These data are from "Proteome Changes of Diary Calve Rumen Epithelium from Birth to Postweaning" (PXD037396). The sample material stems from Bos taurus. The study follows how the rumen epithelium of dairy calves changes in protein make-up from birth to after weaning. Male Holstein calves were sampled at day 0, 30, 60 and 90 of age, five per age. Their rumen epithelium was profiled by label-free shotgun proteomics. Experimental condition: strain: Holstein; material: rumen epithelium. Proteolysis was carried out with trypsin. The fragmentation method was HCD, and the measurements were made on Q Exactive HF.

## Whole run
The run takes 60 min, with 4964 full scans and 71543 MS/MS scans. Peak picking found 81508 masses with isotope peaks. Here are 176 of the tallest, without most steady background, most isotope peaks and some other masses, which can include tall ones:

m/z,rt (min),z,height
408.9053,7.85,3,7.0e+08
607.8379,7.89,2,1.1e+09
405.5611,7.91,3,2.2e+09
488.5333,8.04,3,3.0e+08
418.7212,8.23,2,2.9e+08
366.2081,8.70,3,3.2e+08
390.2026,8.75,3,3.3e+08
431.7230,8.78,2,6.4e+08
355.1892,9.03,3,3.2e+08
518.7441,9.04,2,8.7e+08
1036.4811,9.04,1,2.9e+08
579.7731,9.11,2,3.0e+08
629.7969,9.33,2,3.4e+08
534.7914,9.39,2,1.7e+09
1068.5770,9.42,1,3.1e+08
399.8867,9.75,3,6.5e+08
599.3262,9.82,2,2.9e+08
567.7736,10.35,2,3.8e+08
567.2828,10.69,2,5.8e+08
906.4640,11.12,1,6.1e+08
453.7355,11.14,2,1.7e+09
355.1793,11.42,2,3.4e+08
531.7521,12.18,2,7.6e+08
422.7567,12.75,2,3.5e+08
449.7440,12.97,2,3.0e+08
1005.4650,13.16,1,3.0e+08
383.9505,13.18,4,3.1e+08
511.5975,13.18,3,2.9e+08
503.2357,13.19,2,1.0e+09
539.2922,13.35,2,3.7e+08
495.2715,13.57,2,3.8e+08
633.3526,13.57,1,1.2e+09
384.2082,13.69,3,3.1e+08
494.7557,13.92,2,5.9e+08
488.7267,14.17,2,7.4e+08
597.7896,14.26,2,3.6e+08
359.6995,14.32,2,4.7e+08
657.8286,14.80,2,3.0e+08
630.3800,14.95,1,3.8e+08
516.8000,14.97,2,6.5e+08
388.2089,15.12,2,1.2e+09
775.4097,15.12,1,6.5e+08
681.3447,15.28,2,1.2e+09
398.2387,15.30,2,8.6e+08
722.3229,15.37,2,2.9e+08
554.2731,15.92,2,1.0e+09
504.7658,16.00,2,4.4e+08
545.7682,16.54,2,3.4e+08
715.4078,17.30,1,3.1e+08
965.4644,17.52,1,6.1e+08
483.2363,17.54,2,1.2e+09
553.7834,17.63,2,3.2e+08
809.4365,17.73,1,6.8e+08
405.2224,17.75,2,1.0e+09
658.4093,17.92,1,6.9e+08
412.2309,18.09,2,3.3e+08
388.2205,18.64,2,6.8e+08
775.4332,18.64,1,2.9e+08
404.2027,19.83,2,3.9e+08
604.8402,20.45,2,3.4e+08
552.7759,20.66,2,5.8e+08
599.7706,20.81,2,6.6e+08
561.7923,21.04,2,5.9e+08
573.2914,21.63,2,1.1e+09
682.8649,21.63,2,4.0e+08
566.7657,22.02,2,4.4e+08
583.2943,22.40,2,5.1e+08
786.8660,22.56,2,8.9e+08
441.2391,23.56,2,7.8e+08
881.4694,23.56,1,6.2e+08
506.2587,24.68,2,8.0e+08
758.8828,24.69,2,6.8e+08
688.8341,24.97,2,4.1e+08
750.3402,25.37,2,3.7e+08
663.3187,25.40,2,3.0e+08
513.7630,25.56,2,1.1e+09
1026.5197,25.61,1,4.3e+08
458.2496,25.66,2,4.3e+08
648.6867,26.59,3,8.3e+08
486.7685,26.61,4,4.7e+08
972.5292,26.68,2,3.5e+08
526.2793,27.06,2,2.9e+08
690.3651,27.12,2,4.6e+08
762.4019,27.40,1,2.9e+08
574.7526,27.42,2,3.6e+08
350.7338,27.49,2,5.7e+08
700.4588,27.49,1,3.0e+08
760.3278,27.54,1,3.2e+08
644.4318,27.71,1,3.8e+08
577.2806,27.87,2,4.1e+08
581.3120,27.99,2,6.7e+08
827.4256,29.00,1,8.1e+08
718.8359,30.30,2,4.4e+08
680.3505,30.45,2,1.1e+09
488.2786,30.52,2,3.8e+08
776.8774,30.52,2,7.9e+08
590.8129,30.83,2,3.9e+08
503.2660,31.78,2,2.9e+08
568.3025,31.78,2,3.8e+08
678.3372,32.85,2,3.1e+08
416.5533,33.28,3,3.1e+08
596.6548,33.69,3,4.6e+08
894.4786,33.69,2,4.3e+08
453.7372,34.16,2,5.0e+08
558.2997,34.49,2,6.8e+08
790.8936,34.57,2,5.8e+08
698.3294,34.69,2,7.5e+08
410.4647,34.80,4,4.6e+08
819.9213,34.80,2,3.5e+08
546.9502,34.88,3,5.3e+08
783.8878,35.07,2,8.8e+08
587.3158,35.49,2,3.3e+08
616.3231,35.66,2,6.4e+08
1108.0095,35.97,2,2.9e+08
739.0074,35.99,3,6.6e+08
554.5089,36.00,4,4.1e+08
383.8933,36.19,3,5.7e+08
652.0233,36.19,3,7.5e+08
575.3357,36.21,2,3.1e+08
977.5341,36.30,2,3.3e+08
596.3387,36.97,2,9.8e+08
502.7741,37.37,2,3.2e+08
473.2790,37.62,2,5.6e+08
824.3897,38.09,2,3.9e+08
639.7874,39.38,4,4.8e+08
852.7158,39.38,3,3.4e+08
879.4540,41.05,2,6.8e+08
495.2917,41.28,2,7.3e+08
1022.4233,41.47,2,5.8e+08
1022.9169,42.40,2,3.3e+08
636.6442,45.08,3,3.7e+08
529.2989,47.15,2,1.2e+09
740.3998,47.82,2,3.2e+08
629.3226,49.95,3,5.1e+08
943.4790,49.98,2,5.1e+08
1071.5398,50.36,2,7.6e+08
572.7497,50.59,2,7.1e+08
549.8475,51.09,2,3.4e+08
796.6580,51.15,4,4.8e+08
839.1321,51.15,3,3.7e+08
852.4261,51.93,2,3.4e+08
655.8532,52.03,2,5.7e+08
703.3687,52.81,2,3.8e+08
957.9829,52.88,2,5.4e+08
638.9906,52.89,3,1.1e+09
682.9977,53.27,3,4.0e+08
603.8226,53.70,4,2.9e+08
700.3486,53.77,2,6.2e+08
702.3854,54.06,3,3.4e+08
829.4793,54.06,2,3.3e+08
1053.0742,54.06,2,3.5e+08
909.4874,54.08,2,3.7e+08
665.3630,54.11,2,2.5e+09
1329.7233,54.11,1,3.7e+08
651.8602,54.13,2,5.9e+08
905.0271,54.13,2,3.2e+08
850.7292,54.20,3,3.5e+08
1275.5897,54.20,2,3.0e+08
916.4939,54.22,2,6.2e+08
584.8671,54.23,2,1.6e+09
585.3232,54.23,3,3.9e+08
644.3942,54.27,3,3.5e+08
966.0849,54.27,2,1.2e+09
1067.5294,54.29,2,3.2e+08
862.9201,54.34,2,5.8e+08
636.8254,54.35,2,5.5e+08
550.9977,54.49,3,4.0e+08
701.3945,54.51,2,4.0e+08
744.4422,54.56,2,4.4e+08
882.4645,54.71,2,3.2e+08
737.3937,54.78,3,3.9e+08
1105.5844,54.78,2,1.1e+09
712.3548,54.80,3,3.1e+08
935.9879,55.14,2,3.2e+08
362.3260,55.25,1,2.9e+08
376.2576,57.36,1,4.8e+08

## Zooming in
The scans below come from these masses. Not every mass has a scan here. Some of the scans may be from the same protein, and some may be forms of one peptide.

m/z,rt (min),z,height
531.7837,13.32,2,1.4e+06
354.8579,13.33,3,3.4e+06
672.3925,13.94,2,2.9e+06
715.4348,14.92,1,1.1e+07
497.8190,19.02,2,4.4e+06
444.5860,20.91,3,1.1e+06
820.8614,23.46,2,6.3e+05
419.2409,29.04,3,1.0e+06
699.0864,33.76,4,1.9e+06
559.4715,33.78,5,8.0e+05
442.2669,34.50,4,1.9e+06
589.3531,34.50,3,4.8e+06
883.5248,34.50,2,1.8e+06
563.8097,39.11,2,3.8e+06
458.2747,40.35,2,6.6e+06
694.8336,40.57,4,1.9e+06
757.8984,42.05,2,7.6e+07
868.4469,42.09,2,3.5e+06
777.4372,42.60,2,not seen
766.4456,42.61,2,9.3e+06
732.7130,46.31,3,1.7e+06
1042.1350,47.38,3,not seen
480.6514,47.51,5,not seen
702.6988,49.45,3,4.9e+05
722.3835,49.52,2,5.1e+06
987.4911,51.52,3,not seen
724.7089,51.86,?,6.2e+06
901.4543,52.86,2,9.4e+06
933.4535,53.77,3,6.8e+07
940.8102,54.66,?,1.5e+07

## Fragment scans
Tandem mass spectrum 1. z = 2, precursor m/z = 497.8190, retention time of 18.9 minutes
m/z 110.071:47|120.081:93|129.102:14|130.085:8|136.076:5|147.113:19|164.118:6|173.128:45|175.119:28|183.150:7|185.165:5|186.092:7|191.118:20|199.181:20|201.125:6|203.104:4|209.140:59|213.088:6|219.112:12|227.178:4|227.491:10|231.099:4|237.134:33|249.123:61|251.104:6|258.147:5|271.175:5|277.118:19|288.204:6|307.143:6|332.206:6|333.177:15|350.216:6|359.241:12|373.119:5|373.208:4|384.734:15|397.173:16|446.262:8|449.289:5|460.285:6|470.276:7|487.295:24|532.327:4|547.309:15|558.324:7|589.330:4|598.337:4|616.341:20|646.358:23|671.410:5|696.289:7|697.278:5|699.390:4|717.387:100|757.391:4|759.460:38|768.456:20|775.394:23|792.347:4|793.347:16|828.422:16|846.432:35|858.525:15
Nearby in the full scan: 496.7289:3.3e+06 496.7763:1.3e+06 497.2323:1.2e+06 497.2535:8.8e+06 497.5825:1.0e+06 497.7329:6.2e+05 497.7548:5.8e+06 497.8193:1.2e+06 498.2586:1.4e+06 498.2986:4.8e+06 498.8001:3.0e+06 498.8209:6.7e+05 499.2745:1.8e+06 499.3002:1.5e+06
ID: LLPLKGPEK
P(correct): 90%
Source protein: Plectin (PLEC, A0A3Q1NIP5)
Explained peaks: y1-H2O 129.102; y1-NH3 130.085; y1 147.113; a2 199.181; b2 227.178; y2-H2O 258.147; y3 373.208; y7^2+ 384.734; y5 558.324; y6 671.410; y7 768.456
Probable co-eluting peptide: HVLVTLGEK (2+), giving b2 237.134; y3 333.177; b3 350.216; y4 446.262; b4 449.289; y5 547.309; y7 759.460; y8 858.525

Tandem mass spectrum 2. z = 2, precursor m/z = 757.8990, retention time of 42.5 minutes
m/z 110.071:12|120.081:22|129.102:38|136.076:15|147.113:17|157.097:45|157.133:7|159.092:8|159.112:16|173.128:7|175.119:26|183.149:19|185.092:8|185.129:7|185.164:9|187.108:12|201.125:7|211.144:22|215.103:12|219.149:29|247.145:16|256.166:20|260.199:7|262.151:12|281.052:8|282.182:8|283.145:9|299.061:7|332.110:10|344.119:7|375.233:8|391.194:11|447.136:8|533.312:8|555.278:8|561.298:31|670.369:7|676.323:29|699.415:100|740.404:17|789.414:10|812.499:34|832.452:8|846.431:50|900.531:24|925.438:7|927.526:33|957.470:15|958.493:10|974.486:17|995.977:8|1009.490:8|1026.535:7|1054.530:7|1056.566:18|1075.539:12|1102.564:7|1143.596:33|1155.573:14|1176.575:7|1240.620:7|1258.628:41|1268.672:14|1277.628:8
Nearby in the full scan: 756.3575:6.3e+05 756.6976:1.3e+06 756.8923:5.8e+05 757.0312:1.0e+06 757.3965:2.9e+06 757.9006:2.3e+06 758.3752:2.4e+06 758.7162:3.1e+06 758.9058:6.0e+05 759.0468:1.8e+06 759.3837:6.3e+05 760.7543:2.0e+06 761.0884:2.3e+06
ID: FVIEENLHC(+57.02)IIK
P(correct): 90%
Source protein: Nuclear cap binding protein subunit 1 (NCBP1, A0AAA9RYB6)
Explained peaks: immonium H 110.071; immonium F 120.081; y1-H2O 129.102; y1 147.113; a2 219.149; b2 247.145; y2 260.199; y4 533.312; y5 670.369; y8 1026.535; y9 1155.573; y10 1268.672

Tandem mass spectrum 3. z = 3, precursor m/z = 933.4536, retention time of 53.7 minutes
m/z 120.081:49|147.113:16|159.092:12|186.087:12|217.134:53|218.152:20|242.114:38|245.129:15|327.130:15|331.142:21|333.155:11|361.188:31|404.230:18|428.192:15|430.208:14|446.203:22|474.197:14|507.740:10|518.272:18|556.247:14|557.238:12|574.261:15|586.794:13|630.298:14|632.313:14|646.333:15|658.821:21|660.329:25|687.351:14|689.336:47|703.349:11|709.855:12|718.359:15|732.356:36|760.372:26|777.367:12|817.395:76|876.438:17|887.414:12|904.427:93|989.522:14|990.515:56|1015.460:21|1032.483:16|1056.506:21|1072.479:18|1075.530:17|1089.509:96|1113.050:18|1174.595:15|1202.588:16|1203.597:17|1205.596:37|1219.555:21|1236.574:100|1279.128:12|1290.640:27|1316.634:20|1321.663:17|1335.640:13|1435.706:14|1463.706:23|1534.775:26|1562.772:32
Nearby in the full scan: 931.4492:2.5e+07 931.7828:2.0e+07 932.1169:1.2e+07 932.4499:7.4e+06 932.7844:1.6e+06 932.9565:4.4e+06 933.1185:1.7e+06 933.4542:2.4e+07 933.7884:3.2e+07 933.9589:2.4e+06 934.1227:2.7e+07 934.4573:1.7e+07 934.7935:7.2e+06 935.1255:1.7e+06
ID: SGPFGQIFRPDNFVFGQSGAGNNWAK
P(correct): 99%
Source protein: Tubulin beta-5 chain (TUBB5, Q2KJD0) (or a close relative)
Explained peaks: immonium F 120.081; y1 147.113; immonium W 159.092; internal GQ 186.087; internal PF-CO 217.134; y2 218.152; b3 242.114; internal PF 245.129; internal PDN 327.130; internal FGQ 333.155; internal NFV 361.188; y3 404.230; b5-H2O 428.192; internal PFGQ 430.208; b5 446.203; internal PDNF 474.197; y10-H2O^2+ 507.740; y4 518.272; b6-H2O 556.247; b6-NH3 557.238; b6 574.261; y5 632.313; b12^2+ 658.821; b7 687.351; y6 689.336; b13^2+ 732.356; y7 760.372; y8 817.395; y9 904.427; b9 990.515; y10-NH3 1015.460; y10 1032.483; y19^2+ 1056.506; y11-NH3 1072.479; y11 1089.509; y20^2+ 1113.050; a11 1174.595; b11 1202.588; b11 iso1 1203.597; y22^2+ 1205.596; y12-NH3 1219.555; y12 1236.574; y23^2+ 1279.128; b12 1316.634; y13 1335.640; a13 1435.706; b13 1463.706; a14 1534.775; b14 1562.772

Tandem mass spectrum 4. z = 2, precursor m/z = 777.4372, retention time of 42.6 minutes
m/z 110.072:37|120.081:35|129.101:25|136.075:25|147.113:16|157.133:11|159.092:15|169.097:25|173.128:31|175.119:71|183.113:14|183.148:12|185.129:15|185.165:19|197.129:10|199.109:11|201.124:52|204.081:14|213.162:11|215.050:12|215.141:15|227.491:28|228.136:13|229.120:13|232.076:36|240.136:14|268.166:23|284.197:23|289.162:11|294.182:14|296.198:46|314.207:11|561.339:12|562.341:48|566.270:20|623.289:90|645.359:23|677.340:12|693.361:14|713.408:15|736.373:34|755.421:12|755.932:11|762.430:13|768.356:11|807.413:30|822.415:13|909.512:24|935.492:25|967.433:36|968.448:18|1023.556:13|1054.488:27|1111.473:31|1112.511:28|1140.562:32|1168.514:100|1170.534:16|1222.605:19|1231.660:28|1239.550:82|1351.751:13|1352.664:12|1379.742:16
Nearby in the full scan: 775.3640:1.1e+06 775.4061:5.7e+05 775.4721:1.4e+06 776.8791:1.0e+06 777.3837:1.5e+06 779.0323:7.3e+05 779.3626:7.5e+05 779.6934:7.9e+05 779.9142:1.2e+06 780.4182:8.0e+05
ID: unidentified

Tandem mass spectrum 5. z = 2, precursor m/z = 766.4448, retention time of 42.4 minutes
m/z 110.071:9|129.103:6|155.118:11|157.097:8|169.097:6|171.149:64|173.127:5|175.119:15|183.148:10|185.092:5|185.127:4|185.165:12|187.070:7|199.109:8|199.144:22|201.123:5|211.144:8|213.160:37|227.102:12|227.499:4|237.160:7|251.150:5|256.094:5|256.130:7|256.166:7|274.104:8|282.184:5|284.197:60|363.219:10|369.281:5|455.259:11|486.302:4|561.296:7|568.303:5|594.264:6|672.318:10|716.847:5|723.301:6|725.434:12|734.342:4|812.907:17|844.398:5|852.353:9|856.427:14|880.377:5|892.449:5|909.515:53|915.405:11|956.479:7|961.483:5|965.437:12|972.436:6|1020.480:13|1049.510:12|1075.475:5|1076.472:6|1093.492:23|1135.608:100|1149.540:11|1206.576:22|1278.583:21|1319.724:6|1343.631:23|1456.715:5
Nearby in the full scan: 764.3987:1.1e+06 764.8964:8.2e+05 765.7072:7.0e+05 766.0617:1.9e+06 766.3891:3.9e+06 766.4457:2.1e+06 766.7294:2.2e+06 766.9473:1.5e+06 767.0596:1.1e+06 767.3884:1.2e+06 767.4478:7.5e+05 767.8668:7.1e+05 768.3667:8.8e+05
ID: VLALPEPSPAAPTLR
P(correct): 99%
Source protein: Plectin (PLEC, A0A3Q1NIP5)
Explained peaks: y1 175.119; a2 185.165; b2 213.160; internal SPA 256.130; b3 284.197; y7^2+ 363.219; y9^2+ 455.259; y4 486.302; y11^2+ 568.303; y7 725.434; y9 909.515; y11 1135.608; y13 1319.724
Probable co-eluting peptide: VVGESISPALHLQLEETTGC(+57.02)R (3+), giving b2 199.144; b3 256.166; y5 594.264; y7 852.353; y8 965.437; y9 1093.492; y10 1206.576; y11 1343.631; y12 1456.715

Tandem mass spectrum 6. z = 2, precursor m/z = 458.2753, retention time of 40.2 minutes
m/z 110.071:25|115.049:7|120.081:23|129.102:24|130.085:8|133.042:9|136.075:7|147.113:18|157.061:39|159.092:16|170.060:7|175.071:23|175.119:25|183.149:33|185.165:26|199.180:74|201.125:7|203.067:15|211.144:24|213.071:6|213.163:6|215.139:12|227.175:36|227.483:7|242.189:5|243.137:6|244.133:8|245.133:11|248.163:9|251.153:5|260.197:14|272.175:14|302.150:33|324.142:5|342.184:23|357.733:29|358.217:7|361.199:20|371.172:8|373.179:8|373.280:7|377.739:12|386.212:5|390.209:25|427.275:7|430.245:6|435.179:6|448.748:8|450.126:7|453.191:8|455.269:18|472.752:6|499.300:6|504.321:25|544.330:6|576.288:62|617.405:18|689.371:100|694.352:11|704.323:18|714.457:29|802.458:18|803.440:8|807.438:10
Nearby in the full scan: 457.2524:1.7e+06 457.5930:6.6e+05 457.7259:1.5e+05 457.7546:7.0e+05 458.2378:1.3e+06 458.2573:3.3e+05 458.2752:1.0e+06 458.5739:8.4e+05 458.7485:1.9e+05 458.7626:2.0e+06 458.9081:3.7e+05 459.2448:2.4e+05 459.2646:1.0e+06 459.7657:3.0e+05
ID: LLLWSQR
P(correct): 85%
Other candidates: another sequence or form (confidence 15%)
Source protein: Plectin (PLEC, A0A3Q1NIP5)
Explained peaks: immonium W 159.092; y1 175.119; a2 199.180; b2 227.175; y3-NH3 373.179; y3 390.209; y4 576.288; y5 689.371; y6 802.458
Probable co-eluting peptide: SDPIMLLK (2+), giving y1 147.113; b2 203.067; y2 260.197; y3 373.280; y4 504.321; y5 617.405; y6 714.457

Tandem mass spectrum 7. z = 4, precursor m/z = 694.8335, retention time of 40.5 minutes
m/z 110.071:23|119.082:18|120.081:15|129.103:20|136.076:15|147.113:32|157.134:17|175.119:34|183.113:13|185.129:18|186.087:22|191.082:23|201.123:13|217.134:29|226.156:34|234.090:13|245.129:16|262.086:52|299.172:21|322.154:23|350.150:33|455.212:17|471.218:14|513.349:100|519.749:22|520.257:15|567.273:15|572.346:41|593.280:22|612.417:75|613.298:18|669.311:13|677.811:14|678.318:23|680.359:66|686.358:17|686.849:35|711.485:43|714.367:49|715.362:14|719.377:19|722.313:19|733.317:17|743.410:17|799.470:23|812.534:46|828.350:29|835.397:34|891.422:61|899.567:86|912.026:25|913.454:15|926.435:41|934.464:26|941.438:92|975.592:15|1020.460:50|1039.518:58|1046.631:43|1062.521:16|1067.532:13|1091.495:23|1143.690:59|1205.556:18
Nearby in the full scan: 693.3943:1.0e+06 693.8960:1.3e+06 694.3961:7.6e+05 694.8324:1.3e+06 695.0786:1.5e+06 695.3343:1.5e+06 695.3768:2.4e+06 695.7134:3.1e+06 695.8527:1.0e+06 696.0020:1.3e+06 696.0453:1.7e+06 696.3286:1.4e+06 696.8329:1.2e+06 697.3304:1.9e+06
ID: (-17.03)-QVEATVHKGDEC(+57.02)QMLGPAQPFHWK
P(correct): 60%
Other candidates: another sequence or form (confidence 40%)
Source protein: Plectin (PLEC, A0A3Q1NIP5), if the peptide is right
Explained peaks: immonium H 110.071; immonium F 120.081; y1-H2O 129.103; y1 147.113; a2 183.113; b6-H2O 593.280; y5 714.367; b13^2+ 733.317; y7 913.454; y9 1067.532
Probable co-eluting peptide: TC(+57.02)PKPDELPFSTVVPLKR (3+), giving y1 175.119; b2 262.086; y4 513.349; y5 612.417; y6 711.485; y7 812.534; b7 828.350; b8 941.438; y9 1046.631

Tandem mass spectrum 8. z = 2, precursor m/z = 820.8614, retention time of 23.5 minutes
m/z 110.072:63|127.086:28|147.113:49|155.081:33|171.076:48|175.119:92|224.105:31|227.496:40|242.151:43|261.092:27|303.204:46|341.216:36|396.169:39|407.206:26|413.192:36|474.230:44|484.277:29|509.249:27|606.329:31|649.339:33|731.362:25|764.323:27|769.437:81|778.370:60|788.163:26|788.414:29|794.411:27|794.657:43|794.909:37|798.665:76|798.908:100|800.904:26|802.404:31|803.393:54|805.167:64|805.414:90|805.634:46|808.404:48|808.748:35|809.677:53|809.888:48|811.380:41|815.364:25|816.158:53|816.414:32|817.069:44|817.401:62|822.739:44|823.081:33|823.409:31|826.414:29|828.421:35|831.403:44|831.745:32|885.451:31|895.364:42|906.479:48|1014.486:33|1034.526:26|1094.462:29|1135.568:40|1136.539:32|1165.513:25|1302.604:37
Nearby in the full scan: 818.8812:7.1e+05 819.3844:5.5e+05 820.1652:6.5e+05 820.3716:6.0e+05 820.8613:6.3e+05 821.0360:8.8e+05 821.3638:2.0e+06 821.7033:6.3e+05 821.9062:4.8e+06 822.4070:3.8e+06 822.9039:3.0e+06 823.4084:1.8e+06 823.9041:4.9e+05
ID: MEDETQKELETMR with an M+1 precursor
P(correct): 70%
Other candidates: another sequence or form (confidence 30%)
Source protein: Phosphatidylinositol transfer protein beta isoform (PITPNB, Q9TR36), if the peptide is right
Explained peaks: y1 175.119; b2 261.092; y3 407.206; y8-NH3^2+ 509.249; y5 649.339; y6 778.370; precursor-H2O^2+ 811.380; y7 906.479; y8 1034.526; y9 1135.568

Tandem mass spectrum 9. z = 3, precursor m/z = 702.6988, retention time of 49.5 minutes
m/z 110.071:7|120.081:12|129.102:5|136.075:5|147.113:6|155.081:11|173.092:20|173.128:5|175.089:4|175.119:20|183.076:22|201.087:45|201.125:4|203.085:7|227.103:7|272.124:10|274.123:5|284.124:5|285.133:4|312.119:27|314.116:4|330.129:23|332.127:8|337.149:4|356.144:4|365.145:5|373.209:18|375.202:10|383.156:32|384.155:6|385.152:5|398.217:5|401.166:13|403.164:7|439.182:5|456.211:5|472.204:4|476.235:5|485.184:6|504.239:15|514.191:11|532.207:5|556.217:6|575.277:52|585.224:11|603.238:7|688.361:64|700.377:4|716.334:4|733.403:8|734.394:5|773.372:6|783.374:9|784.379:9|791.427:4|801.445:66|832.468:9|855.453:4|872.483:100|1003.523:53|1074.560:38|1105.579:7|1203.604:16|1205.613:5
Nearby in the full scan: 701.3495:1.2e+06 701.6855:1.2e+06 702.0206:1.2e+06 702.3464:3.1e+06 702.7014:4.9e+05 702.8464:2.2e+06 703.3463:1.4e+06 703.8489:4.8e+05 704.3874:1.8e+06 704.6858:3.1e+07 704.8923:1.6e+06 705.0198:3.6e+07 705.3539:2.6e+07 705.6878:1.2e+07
ID: KSDLSQNVQC(+57.02)IVSNPLFR with an M+1 precursor
P(correct): 55%
Other candidates: another sequence or form (confidence 45%)
Source protein: CD58 molecule (CD58, A0AAA9S547), if the peptide is right
Explained peaks: immonium F 120.081; y1 175.119; y6 733.403; b7 773.372; y7 832.468; y9 1105.579

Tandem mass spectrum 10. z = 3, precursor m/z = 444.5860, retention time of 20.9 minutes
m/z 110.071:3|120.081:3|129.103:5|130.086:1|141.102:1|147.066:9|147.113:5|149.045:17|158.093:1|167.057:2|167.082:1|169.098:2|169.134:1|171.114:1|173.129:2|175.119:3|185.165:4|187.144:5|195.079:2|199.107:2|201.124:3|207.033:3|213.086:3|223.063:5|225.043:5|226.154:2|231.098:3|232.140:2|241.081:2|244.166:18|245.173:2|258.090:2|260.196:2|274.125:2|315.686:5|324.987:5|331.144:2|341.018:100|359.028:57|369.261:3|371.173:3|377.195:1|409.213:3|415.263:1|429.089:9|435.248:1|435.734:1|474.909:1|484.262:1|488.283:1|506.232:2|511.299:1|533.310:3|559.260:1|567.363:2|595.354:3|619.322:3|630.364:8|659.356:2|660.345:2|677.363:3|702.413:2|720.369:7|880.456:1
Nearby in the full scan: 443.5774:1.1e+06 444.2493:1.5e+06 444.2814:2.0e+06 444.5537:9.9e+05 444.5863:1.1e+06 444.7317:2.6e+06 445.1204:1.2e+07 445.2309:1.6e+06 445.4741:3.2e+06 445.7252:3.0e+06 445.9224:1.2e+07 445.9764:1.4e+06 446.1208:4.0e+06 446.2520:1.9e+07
ID: LRVPEPEGLGHK
P(correct): 90%
Source protein: Plectin (PLEC, A0A3Q1NIP5)
Explained peaks: immonium H 110.071; y1-H2O 129.103; y1-NH3 130.086; y1 147.113; b3 369.261; y5 511.299; a5 567.363; b5 595.354; y7-NH3 720.369

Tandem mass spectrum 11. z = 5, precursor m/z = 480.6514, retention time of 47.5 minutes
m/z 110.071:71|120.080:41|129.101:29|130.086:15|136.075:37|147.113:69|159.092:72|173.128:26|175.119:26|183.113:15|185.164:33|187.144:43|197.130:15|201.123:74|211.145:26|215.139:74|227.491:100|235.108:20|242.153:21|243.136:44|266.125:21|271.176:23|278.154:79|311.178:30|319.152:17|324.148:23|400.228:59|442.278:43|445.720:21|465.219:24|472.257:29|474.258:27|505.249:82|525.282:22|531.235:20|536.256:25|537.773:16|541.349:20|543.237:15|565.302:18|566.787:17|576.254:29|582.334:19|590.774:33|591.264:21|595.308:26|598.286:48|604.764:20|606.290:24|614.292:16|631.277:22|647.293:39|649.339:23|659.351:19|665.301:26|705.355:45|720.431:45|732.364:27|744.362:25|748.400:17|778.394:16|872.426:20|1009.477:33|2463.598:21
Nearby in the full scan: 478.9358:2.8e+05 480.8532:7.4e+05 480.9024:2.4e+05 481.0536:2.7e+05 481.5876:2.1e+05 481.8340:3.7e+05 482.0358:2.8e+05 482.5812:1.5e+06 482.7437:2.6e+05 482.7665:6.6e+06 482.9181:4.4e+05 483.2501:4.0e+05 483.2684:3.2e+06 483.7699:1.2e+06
ID: LEAQHQALVTLWHQLHTDMK
P(correct): 99%
Source protein: Plectin (PLEC, A0A3Q1NIP5)
Explained peaks: immonium H 110.071; y1-H2O 129.101; y1-NH3 130.086; y1 147.113; immonium W 159.092; a2 215.139; b2 243.136; y2 278.154; internal AQHQ 465.219; y8^2+ 505.249; b10-NH3^2+ 537.773; y9^2+ 598.286; y5 631.277; y11^2+ 705.355; y6 744.362; b7 778.394; y7 872.426; y8 1009.477

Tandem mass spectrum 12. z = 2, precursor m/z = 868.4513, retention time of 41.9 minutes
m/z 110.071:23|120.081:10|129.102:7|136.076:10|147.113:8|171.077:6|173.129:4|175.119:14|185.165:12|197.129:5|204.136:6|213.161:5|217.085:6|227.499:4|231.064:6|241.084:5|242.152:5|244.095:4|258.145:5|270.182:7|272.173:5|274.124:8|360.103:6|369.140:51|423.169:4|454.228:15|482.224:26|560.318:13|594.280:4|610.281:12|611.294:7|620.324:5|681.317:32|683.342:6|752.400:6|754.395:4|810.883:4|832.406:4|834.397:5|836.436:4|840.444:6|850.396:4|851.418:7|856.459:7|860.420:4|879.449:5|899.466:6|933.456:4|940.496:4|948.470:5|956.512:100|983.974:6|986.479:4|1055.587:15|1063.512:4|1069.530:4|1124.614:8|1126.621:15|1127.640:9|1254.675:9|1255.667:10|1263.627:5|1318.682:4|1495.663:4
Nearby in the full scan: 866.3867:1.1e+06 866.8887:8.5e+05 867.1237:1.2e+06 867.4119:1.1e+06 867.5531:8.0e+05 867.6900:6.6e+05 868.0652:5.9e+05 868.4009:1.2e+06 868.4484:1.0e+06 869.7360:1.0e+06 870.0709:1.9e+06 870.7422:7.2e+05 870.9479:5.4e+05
ID: (-17.03)-QEQIQAVPLADSQAVR
P(correct): 99%
Source protein: Plectin (PLEC, A0A3Q1NIP5)
Explained peaks: y1 175.119; internal VP 197.129; b2 241.084; b3 369.140; a4 454.228; b4 482.224; y5 560.318; b5 610.281; b6 681.317; b8-NH3 860.420; y9 956.512; y10 1055.587; y11 1126.621; y12 1254.675; b12 1263.627

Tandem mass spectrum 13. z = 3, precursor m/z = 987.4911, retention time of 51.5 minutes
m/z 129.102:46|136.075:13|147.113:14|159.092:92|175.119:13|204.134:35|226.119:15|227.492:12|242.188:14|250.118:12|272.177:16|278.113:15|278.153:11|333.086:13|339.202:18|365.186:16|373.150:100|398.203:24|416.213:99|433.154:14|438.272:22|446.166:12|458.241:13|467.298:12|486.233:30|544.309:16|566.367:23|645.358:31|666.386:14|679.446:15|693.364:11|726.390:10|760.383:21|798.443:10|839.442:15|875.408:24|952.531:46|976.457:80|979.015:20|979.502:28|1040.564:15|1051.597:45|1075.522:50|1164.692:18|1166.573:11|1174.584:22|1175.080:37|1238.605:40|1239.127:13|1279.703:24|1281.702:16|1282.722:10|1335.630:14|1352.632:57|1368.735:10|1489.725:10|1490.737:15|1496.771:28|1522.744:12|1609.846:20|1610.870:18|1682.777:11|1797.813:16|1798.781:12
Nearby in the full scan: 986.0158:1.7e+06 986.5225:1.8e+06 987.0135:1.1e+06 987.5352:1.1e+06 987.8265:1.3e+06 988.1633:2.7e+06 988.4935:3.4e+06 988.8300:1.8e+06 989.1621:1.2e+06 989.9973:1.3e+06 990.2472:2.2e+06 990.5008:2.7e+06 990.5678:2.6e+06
ID: GEWIKPGAIVIDC(+57.02)GINYVTDDTKPNGK
P(correct): 90%
Source protein: C-1-tetrahydrofolate synthase, cytoplasmic (MTHFD1, A4FUD0)
Explained peaks: y1-H2O 129.102; immonium Y 136.075; y1 147.113; immonium W 159.092; y2 204.134; internal PGA 226.119; internal DC(+57.02)G 333.086; internal PGAI 339.202; b3 373.150; y4-NH3 398.203; internal TDDT 433.154; internal PGAIV 438.272; a4 458.241; b4 486.233; b6-H2O 693.364; b8 839.442; b9 952.531; b10 1051.597; b11 1164.692; b12 1279.703; b14 1496.771; b15 1609.846

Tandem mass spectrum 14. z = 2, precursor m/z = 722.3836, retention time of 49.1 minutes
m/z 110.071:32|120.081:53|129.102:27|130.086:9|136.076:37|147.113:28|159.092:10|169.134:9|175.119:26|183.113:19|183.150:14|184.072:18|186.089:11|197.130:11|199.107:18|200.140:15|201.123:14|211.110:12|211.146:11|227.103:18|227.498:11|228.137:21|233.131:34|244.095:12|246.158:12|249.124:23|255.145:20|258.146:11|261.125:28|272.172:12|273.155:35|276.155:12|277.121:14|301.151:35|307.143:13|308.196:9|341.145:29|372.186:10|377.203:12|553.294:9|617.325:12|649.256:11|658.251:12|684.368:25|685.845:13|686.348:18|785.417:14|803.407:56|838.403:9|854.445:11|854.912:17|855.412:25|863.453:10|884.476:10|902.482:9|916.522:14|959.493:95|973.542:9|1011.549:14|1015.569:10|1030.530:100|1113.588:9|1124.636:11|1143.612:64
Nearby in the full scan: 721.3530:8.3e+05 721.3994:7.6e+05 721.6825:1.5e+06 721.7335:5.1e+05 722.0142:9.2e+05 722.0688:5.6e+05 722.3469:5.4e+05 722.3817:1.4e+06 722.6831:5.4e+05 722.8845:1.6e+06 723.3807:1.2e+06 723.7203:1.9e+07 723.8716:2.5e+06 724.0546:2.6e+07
ID: GSGVIAGVWLEEAR
P(correct): 99%
Source protein: Plectin (PLEC, A0A3Q1NIP5)
Explained peaks: immonium W 159.092; y1 175.119; b3-H2O 184.072; y2 246.158; a4 273.155; b4 301.151; y5 617.325; y6 803.407; y8 959.493; y9 1030.530; y10 1143.612

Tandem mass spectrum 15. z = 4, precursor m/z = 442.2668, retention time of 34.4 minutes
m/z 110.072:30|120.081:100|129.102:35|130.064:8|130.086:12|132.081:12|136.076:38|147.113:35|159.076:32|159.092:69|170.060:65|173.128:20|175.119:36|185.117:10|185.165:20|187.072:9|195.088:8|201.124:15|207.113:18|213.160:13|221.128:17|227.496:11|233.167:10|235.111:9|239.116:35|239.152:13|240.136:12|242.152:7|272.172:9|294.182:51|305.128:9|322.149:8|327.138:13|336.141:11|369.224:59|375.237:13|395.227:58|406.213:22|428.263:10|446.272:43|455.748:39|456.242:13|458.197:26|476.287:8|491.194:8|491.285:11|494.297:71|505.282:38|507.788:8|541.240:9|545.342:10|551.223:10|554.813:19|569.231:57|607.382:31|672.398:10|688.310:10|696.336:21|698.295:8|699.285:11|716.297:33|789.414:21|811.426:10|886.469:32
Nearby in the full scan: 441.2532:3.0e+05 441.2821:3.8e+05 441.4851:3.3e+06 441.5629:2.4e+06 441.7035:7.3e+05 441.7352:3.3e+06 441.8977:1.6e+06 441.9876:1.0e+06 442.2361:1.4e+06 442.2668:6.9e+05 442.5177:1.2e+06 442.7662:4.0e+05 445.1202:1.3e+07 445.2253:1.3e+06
ID: YSGLRPHVVVLVATVR
P(correct): 99%
Source protein: C-1-tetrahydrofolate synthase, cytoplasmic (MTHFD1, A4FUD0)
Explained peaks: immonium H 110.072; immonium Y 136.076; y1 175.119; y3 375.237; b7^2+ 406.213; y4-H2O 428.263; y4 446.272; b8^2+ 455.748; b9^2+ 505.282; y5 545.342; b10^2+ 554.813; b7 811.426

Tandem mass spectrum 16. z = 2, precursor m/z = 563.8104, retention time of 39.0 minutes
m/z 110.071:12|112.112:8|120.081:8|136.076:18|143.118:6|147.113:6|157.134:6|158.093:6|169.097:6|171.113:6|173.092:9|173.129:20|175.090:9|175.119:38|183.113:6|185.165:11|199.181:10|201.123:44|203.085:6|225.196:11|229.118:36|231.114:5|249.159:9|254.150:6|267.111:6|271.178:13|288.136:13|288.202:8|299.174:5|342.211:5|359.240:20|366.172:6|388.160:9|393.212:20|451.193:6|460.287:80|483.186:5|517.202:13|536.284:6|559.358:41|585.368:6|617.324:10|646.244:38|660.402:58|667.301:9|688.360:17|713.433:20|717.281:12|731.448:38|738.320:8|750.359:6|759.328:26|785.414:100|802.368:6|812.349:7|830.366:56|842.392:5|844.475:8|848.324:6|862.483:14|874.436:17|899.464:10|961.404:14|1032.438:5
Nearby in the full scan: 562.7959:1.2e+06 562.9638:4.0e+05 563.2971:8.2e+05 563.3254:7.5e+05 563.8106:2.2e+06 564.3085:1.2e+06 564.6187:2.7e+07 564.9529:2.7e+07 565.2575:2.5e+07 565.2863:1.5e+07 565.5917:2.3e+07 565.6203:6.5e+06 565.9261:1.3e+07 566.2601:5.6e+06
ID: DLIPAEEALR
P(correct): 99%
Source protein: Plectin (PLEC, A0A3Q1NIP5)
Explained peaks: y1-NH3 158.093; y1 175.119; a2 201.123; b2 229.118; y2-NH3 271.178; y2 288.202; y3-NH3 342.211; y3 359.240; y7^2+ 393.212; y5 617.324; y6 688.360; b7-H2O 750.359; y7 785.414
Probable co-eluting peptide: YSHEEIAMATVTALR (3+), giving b3 388.160; y4 460.287; b4 517.202; y5 559.358; b5 646.244; y6 660.402; b6 759.328; b7 830.366; y8 862.483; b8 961.404; b9 1032.438

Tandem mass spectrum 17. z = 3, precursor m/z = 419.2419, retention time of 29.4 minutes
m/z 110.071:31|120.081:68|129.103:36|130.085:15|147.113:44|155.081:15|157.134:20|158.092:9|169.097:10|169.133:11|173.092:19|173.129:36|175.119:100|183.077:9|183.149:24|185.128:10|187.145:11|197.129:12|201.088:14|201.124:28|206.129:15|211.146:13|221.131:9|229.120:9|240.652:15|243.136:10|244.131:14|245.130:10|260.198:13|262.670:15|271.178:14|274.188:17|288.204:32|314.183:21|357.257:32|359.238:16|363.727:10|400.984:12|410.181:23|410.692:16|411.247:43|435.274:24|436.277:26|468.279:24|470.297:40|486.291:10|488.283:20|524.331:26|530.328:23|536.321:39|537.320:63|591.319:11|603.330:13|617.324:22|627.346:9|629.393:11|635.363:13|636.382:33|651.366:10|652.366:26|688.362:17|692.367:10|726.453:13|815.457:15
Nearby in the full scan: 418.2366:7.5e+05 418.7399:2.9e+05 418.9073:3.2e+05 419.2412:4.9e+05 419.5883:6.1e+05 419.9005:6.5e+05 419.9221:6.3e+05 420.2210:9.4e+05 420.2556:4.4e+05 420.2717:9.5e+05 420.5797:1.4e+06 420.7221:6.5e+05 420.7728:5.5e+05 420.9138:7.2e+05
ID: KDLIPAEEALR with an M+1 precursor
P(correct): 99%
Source protein: Plectin (PLEC, A0A3Q1NIP5)
Explained peaks: y1-NH3 158.092; y1 175.119; b2 244.131; y2-NH3 271.178; y2 288.204; y3 359.238; b4 470.297; y4 488.283; y5 617.324; y6 688.362

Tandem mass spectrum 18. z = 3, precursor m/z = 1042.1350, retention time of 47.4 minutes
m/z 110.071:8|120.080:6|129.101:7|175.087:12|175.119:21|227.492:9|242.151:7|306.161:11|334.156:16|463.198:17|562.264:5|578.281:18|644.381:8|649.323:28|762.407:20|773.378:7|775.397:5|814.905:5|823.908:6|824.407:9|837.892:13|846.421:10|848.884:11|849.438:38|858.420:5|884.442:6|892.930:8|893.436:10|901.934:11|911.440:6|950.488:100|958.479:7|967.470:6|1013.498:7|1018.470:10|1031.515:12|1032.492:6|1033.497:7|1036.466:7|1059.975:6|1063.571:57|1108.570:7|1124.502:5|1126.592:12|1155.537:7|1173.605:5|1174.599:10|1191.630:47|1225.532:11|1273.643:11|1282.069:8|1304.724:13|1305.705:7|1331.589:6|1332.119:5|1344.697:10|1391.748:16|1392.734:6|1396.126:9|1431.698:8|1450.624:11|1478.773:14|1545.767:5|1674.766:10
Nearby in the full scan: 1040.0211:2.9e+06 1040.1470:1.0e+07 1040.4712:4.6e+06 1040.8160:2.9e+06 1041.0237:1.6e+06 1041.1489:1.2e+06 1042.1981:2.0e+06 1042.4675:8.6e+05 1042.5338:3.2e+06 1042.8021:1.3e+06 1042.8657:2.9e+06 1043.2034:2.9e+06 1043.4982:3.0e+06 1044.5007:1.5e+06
ID: FWEVISDEHGIDPTGTYHGDSDLQLDR, carrying a sodium ion in place of a proton (+21.982 Da) at an undetermined site
P(correct): 40%
Other candidates: another sequence or form (confidence 60%)
Source protein: Tubulin beta-5 chain (TUBB5, Q2KJD0), if the peptide is right
Explained peaks: immonium H 110.071; immonium F 120.080; y1 175.119; a2 306.161; b2 334.156; b3 463.198; b4 562.264; y10^2+ 578.281; y5 644.381; y15^2+ 837.892; y7 846.421; y9 1018.470; precursor-NH3^3+ 1036.466; y19^2+ 1059.975; y20^2+ 1124.502; y10 1155.537; y22^2+ 1225.532; y23^2+ 1282.069; y24^2+ 1331.589; y25^2+ 1396.126; b12 1450.624; y15 1674.766

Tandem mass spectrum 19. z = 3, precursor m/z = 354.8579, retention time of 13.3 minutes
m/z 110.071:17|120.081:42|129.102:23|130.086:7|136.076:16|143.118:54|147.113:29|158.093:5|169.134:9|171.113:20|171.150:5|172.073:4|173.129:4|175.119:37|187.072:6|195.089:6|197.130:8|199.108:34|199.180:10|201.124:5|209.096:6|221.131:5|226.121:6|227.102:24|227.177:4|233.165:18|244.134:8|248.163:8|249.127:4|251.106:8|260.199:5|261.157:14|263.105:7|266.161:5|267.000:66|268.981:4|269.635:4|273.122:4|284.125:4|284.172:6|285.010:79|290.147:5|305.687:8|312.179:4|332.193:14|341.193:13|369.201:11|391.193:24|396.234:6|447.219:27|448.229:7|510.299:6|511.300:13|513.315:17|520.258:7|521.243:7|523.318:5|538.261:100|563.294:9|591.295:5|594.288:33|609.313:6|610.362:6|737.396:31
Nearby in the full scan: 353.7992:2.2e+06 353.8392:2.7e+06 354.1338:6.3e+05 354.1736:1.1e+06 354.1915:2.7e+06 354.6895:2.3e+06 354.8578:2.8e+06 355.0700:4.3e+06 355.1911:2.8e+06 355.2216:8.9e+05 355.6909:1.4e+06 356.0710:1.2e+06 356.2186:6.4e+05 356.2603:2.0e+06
ID: VPEPEGLGHK
P(correct): 90%
Source protein: Plectin (PLEC, A0A3Q1NIP5)
Explained peaks: immonium H 110.071; y1-H2O 129.102; y1-NH3 130.086; y1 147.113; a2 169.134; b2 197.130; y2-H2O 266.161; y2 284.172; y3 341.193; y7^2+ 369.201; y5 511.300; y7 737.396

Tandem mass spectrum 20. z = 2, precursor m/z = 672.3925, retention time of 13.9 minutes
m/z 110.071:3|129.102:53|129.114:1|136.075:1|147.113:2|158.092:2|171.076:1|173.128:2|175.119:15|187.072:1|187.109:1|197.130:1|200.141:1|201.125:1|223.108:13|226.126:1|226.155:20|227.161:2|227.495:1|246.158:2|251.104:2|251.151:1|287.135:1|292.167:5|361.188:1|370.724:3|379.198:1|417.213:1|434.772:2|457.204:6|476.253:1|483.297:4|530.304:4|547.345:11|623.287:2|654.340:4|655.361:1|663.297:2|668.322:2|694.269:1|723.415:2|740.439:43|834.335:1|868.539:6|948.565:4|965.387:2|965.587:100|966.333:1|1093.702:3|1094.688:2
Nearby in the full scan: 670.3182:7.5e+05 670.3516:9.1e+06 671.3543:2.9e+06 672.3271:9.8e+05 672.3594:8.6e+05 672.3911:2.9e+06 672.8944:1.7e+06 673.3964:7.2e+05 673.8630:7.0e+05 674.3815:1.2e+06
ID: SYKPKPIGNLAR
P(correct): 99%
Source protein: C-1-tetrahydrofolate synthase, cytoplasmic (MTHFD1, A4FUD0)
Explained peaks: immonium R 129.114; immonium Y 136.075; y1-NH3 158.092; y1 175.119; a2 223.108; internal KP 226.155; y2 246.158; b2 251.104; internal YK 292.167; b3-H2O 361.188; y7^2+ 370.724; b3 379.198; y8^2+ 434.772; b4 476.253; y9^2+ 483.297; y5 530.304; y10^2+ 547.345; y7-NH3 723.415; y7 740.439; y8 868.539; y9-NH3 948.565; y9 965.587

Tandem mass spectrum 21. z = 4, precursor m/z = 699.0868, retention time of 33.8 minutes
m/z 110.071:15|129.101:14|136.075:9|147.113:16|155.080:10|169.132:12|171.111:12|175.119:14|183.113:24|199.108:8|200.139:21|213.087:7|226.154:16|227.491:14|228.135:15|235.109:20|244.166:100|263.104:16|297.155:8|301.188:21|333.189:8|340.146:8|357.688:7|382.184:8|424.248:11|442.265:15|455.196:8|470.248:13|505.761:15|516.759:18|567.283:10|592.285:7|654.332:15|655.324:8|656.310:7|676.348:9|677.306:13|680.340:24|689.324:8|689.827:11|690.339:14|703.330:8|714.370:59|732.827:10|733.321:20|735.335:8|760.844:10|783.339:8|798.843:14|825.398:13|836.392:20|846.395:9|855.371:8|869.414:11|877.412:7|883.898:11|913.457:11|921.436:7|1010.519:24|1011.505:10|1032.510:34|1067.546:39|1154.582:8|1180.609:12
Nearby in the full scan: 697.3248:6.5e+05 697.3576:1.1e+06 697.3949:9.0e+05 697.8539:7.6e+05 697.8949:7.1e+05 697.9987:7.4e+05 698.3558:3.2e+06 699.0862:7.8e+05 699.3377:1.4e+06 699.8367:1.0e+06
ID: QVEATVHKGDEC(+57.02)QMLGPAQPFHWK
P(correct): 90%
Source protein: Plectin (PLEC, A0A3Q1NIP5)
Explained peaks: immonium H 110.071; y1-H2O 129.101; y1 147.113; a2 200.139; b2 228.135; internal PAQ 297.155; y2 333.189; b3-NH3 340.146; y5^2+ 357.688; internal PFH 382.184; y3 470.248; y8^2+ 505.761; y5 714.370; b13-H2O^2+ 732.827; b13-NH3^2+ 733.321; b14-NH3^2+ 798.843; y6-NH3 825.398; b15-NH3^2+ 855.371; b16-NH3^2+ 883.898; y7 913.457; y8 1010.519; y9 1067.546; y10 1180.609

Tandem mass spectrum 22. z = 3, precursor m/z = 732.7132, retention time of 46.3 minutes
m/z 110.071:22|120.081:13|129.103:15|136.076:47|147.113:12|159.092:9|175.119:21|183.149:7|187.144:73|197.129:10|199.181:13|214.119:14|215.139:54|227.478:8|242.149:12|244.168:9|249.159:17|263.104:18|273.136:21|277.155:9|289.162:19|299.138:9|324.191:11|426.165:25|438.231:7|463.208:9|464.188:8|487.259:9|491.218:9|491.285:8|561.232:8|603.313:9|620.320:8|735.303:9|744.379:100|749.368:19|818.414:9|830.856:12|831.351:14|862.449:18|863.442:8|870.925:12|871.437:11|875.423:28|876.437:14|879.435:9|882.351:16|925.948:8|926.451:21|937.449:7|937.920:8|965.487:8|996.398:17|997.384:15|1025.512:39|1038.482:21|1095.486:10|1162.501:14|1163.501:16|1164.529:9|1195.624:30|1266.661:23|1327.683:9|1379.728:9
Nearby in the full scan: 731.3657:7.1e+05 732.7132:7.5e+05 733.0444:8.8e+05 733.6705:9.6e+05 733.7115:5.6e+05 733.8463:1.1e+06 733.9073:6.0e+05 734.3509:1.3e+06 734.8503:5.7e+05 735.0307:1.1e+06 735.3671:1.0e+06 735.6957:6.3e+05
ID: TLLQGSGC(+57.02)LAGIYLEESKEK
P(correct): 99%
Source protein: Plectin (PLEC, A0A3Q1NIP5)
Explained peaks: y1-H2O 129.103; immonium Y 136.076; y1 147.113; a2 187.144; b2-H2O 197.129; b2 215.139; internal LAG 242.149; y4 491.285; y5 620.320; y6 749.368; y7 862.449; y16^2+ 870.925; y17-H2O^2+ 925.948; y17-NH3^2+ 926.451; y8 1025.512; y10 1195.624; y11 1266.661; y12 1379.728
Probable co-eluting peptide: FDYYMPAIAGC(+57.02)R (2+), giving y1 175.119; b2 263.104; b3 426.165; y4 463.208; y7 744.379; y8 875.423; y9 1038.482

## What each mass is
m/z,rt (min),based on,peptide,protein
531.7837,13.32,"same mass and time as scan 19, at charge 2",VPEPEGLGHK,PLEC
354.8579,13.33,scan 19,VPEPEGLGHK,PLEC
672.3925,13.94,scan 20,SYKPKPIGNLAR,MTHFD1
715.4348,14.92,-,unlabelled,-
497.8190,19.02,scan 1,LLPLKGPEK,PLEC
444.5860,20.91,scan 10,LRVPEPEGLGHK,PLEC
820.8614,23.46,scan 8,MEDETQKELETMR with an M+1 precursor (uncertain),"PITPNB, if the peptide is right"
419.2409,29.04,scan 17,KDLIPAEEALR with an M+1 precursor,PLEC
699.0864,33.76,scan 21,QVEATVHKGDEC(+57.02)QMLGPAQPFHWK,PLEC
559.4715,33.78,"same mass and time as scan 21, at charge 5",QVEATVHKGDEC(+57.02)QMLGPAQPFHWK,PLEC
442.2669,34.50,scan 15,YSGLRPHVVVLVATVR,MTHFD1
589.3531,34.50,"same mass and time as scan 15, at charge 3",YSGLRPHVVVLVATVR,MTHFD1
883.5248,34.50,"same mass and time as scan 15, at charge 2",YSGLRPHVVVLVATVR,MTHFD1
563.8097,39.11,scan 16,DLIPAEEALR,PLEC
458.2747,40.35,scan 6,LLLWSQR,PLEC
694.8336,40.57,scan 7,(-17.03)-QVEATVHKGDEC(+57.02)QMLGPAQPFHWK (uncertain),"PLEC, if the peptide is right"
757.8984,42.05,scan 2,FVIEENLHC(+57.02)IIK,NCBP1
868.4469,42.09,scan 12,(-17.03)-QEQIQAVPLADSQAVR,PLEC
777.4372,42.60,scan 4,unlabelled,-
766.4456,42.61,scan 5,VLALPEPSPAAPTLR,PLEC
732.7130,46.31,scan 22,TLLQGSGC(+57.02)LAGIYLEESKEK,PLEC
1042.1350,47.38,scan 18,FWEVISDEHGIDPTGTYHGDSDLQLDR with a sodium ion in place of a proton (+21.982 Da) (unlocalised) (only a guess),"TUBB5, if the peptide is right"
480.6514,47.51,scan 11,LEAQHQALVTLWHQLHTDMK,PLEC
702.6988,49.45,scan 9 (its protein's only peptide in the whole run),KSDLSQNVQC(+57.02)IVSNPLFR with an M+1 precursor (uncertain),"CD58, if the peptide is right (rests on one peptide)"
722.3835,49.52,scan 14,GSGVIAGVWLEEAR,PLEC
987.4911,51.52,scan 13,GEWIKPGAIVIDC(+57.02)GINYVTDDTKPNGK,MTHFD1
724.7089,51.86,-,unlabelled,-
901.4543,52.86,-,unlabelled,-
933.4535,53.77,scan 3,SGPFGQIFRPDNFVFGQSGAGNNWAK,TUBB5 (or a close relative)
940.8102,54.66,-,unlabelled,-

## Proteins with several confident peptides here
- Scans 1, 5, 6, 10, 11, 12, 14, 16, 17, 19, 21 and 22: 12 peptides of Plectin (PLEC, A0A3Q1NIP5). These scans cover residues 6-17, 164-170, 801-824, 856-875, 1063-1077, 1243-1258, 3033-3046, 3360-3379, 3551-3559 and 3799-3809 of its 4558 residues. Scan 7 may belong here too.
- Scans 13, 15 and 20: 3 peptides of C-1-tetrahydrofolate synthase, cytoplasmic (MTHFD1, A4FUD0). These scans cover residues 224-250, 325-336 and 687-702 of its 935 residues.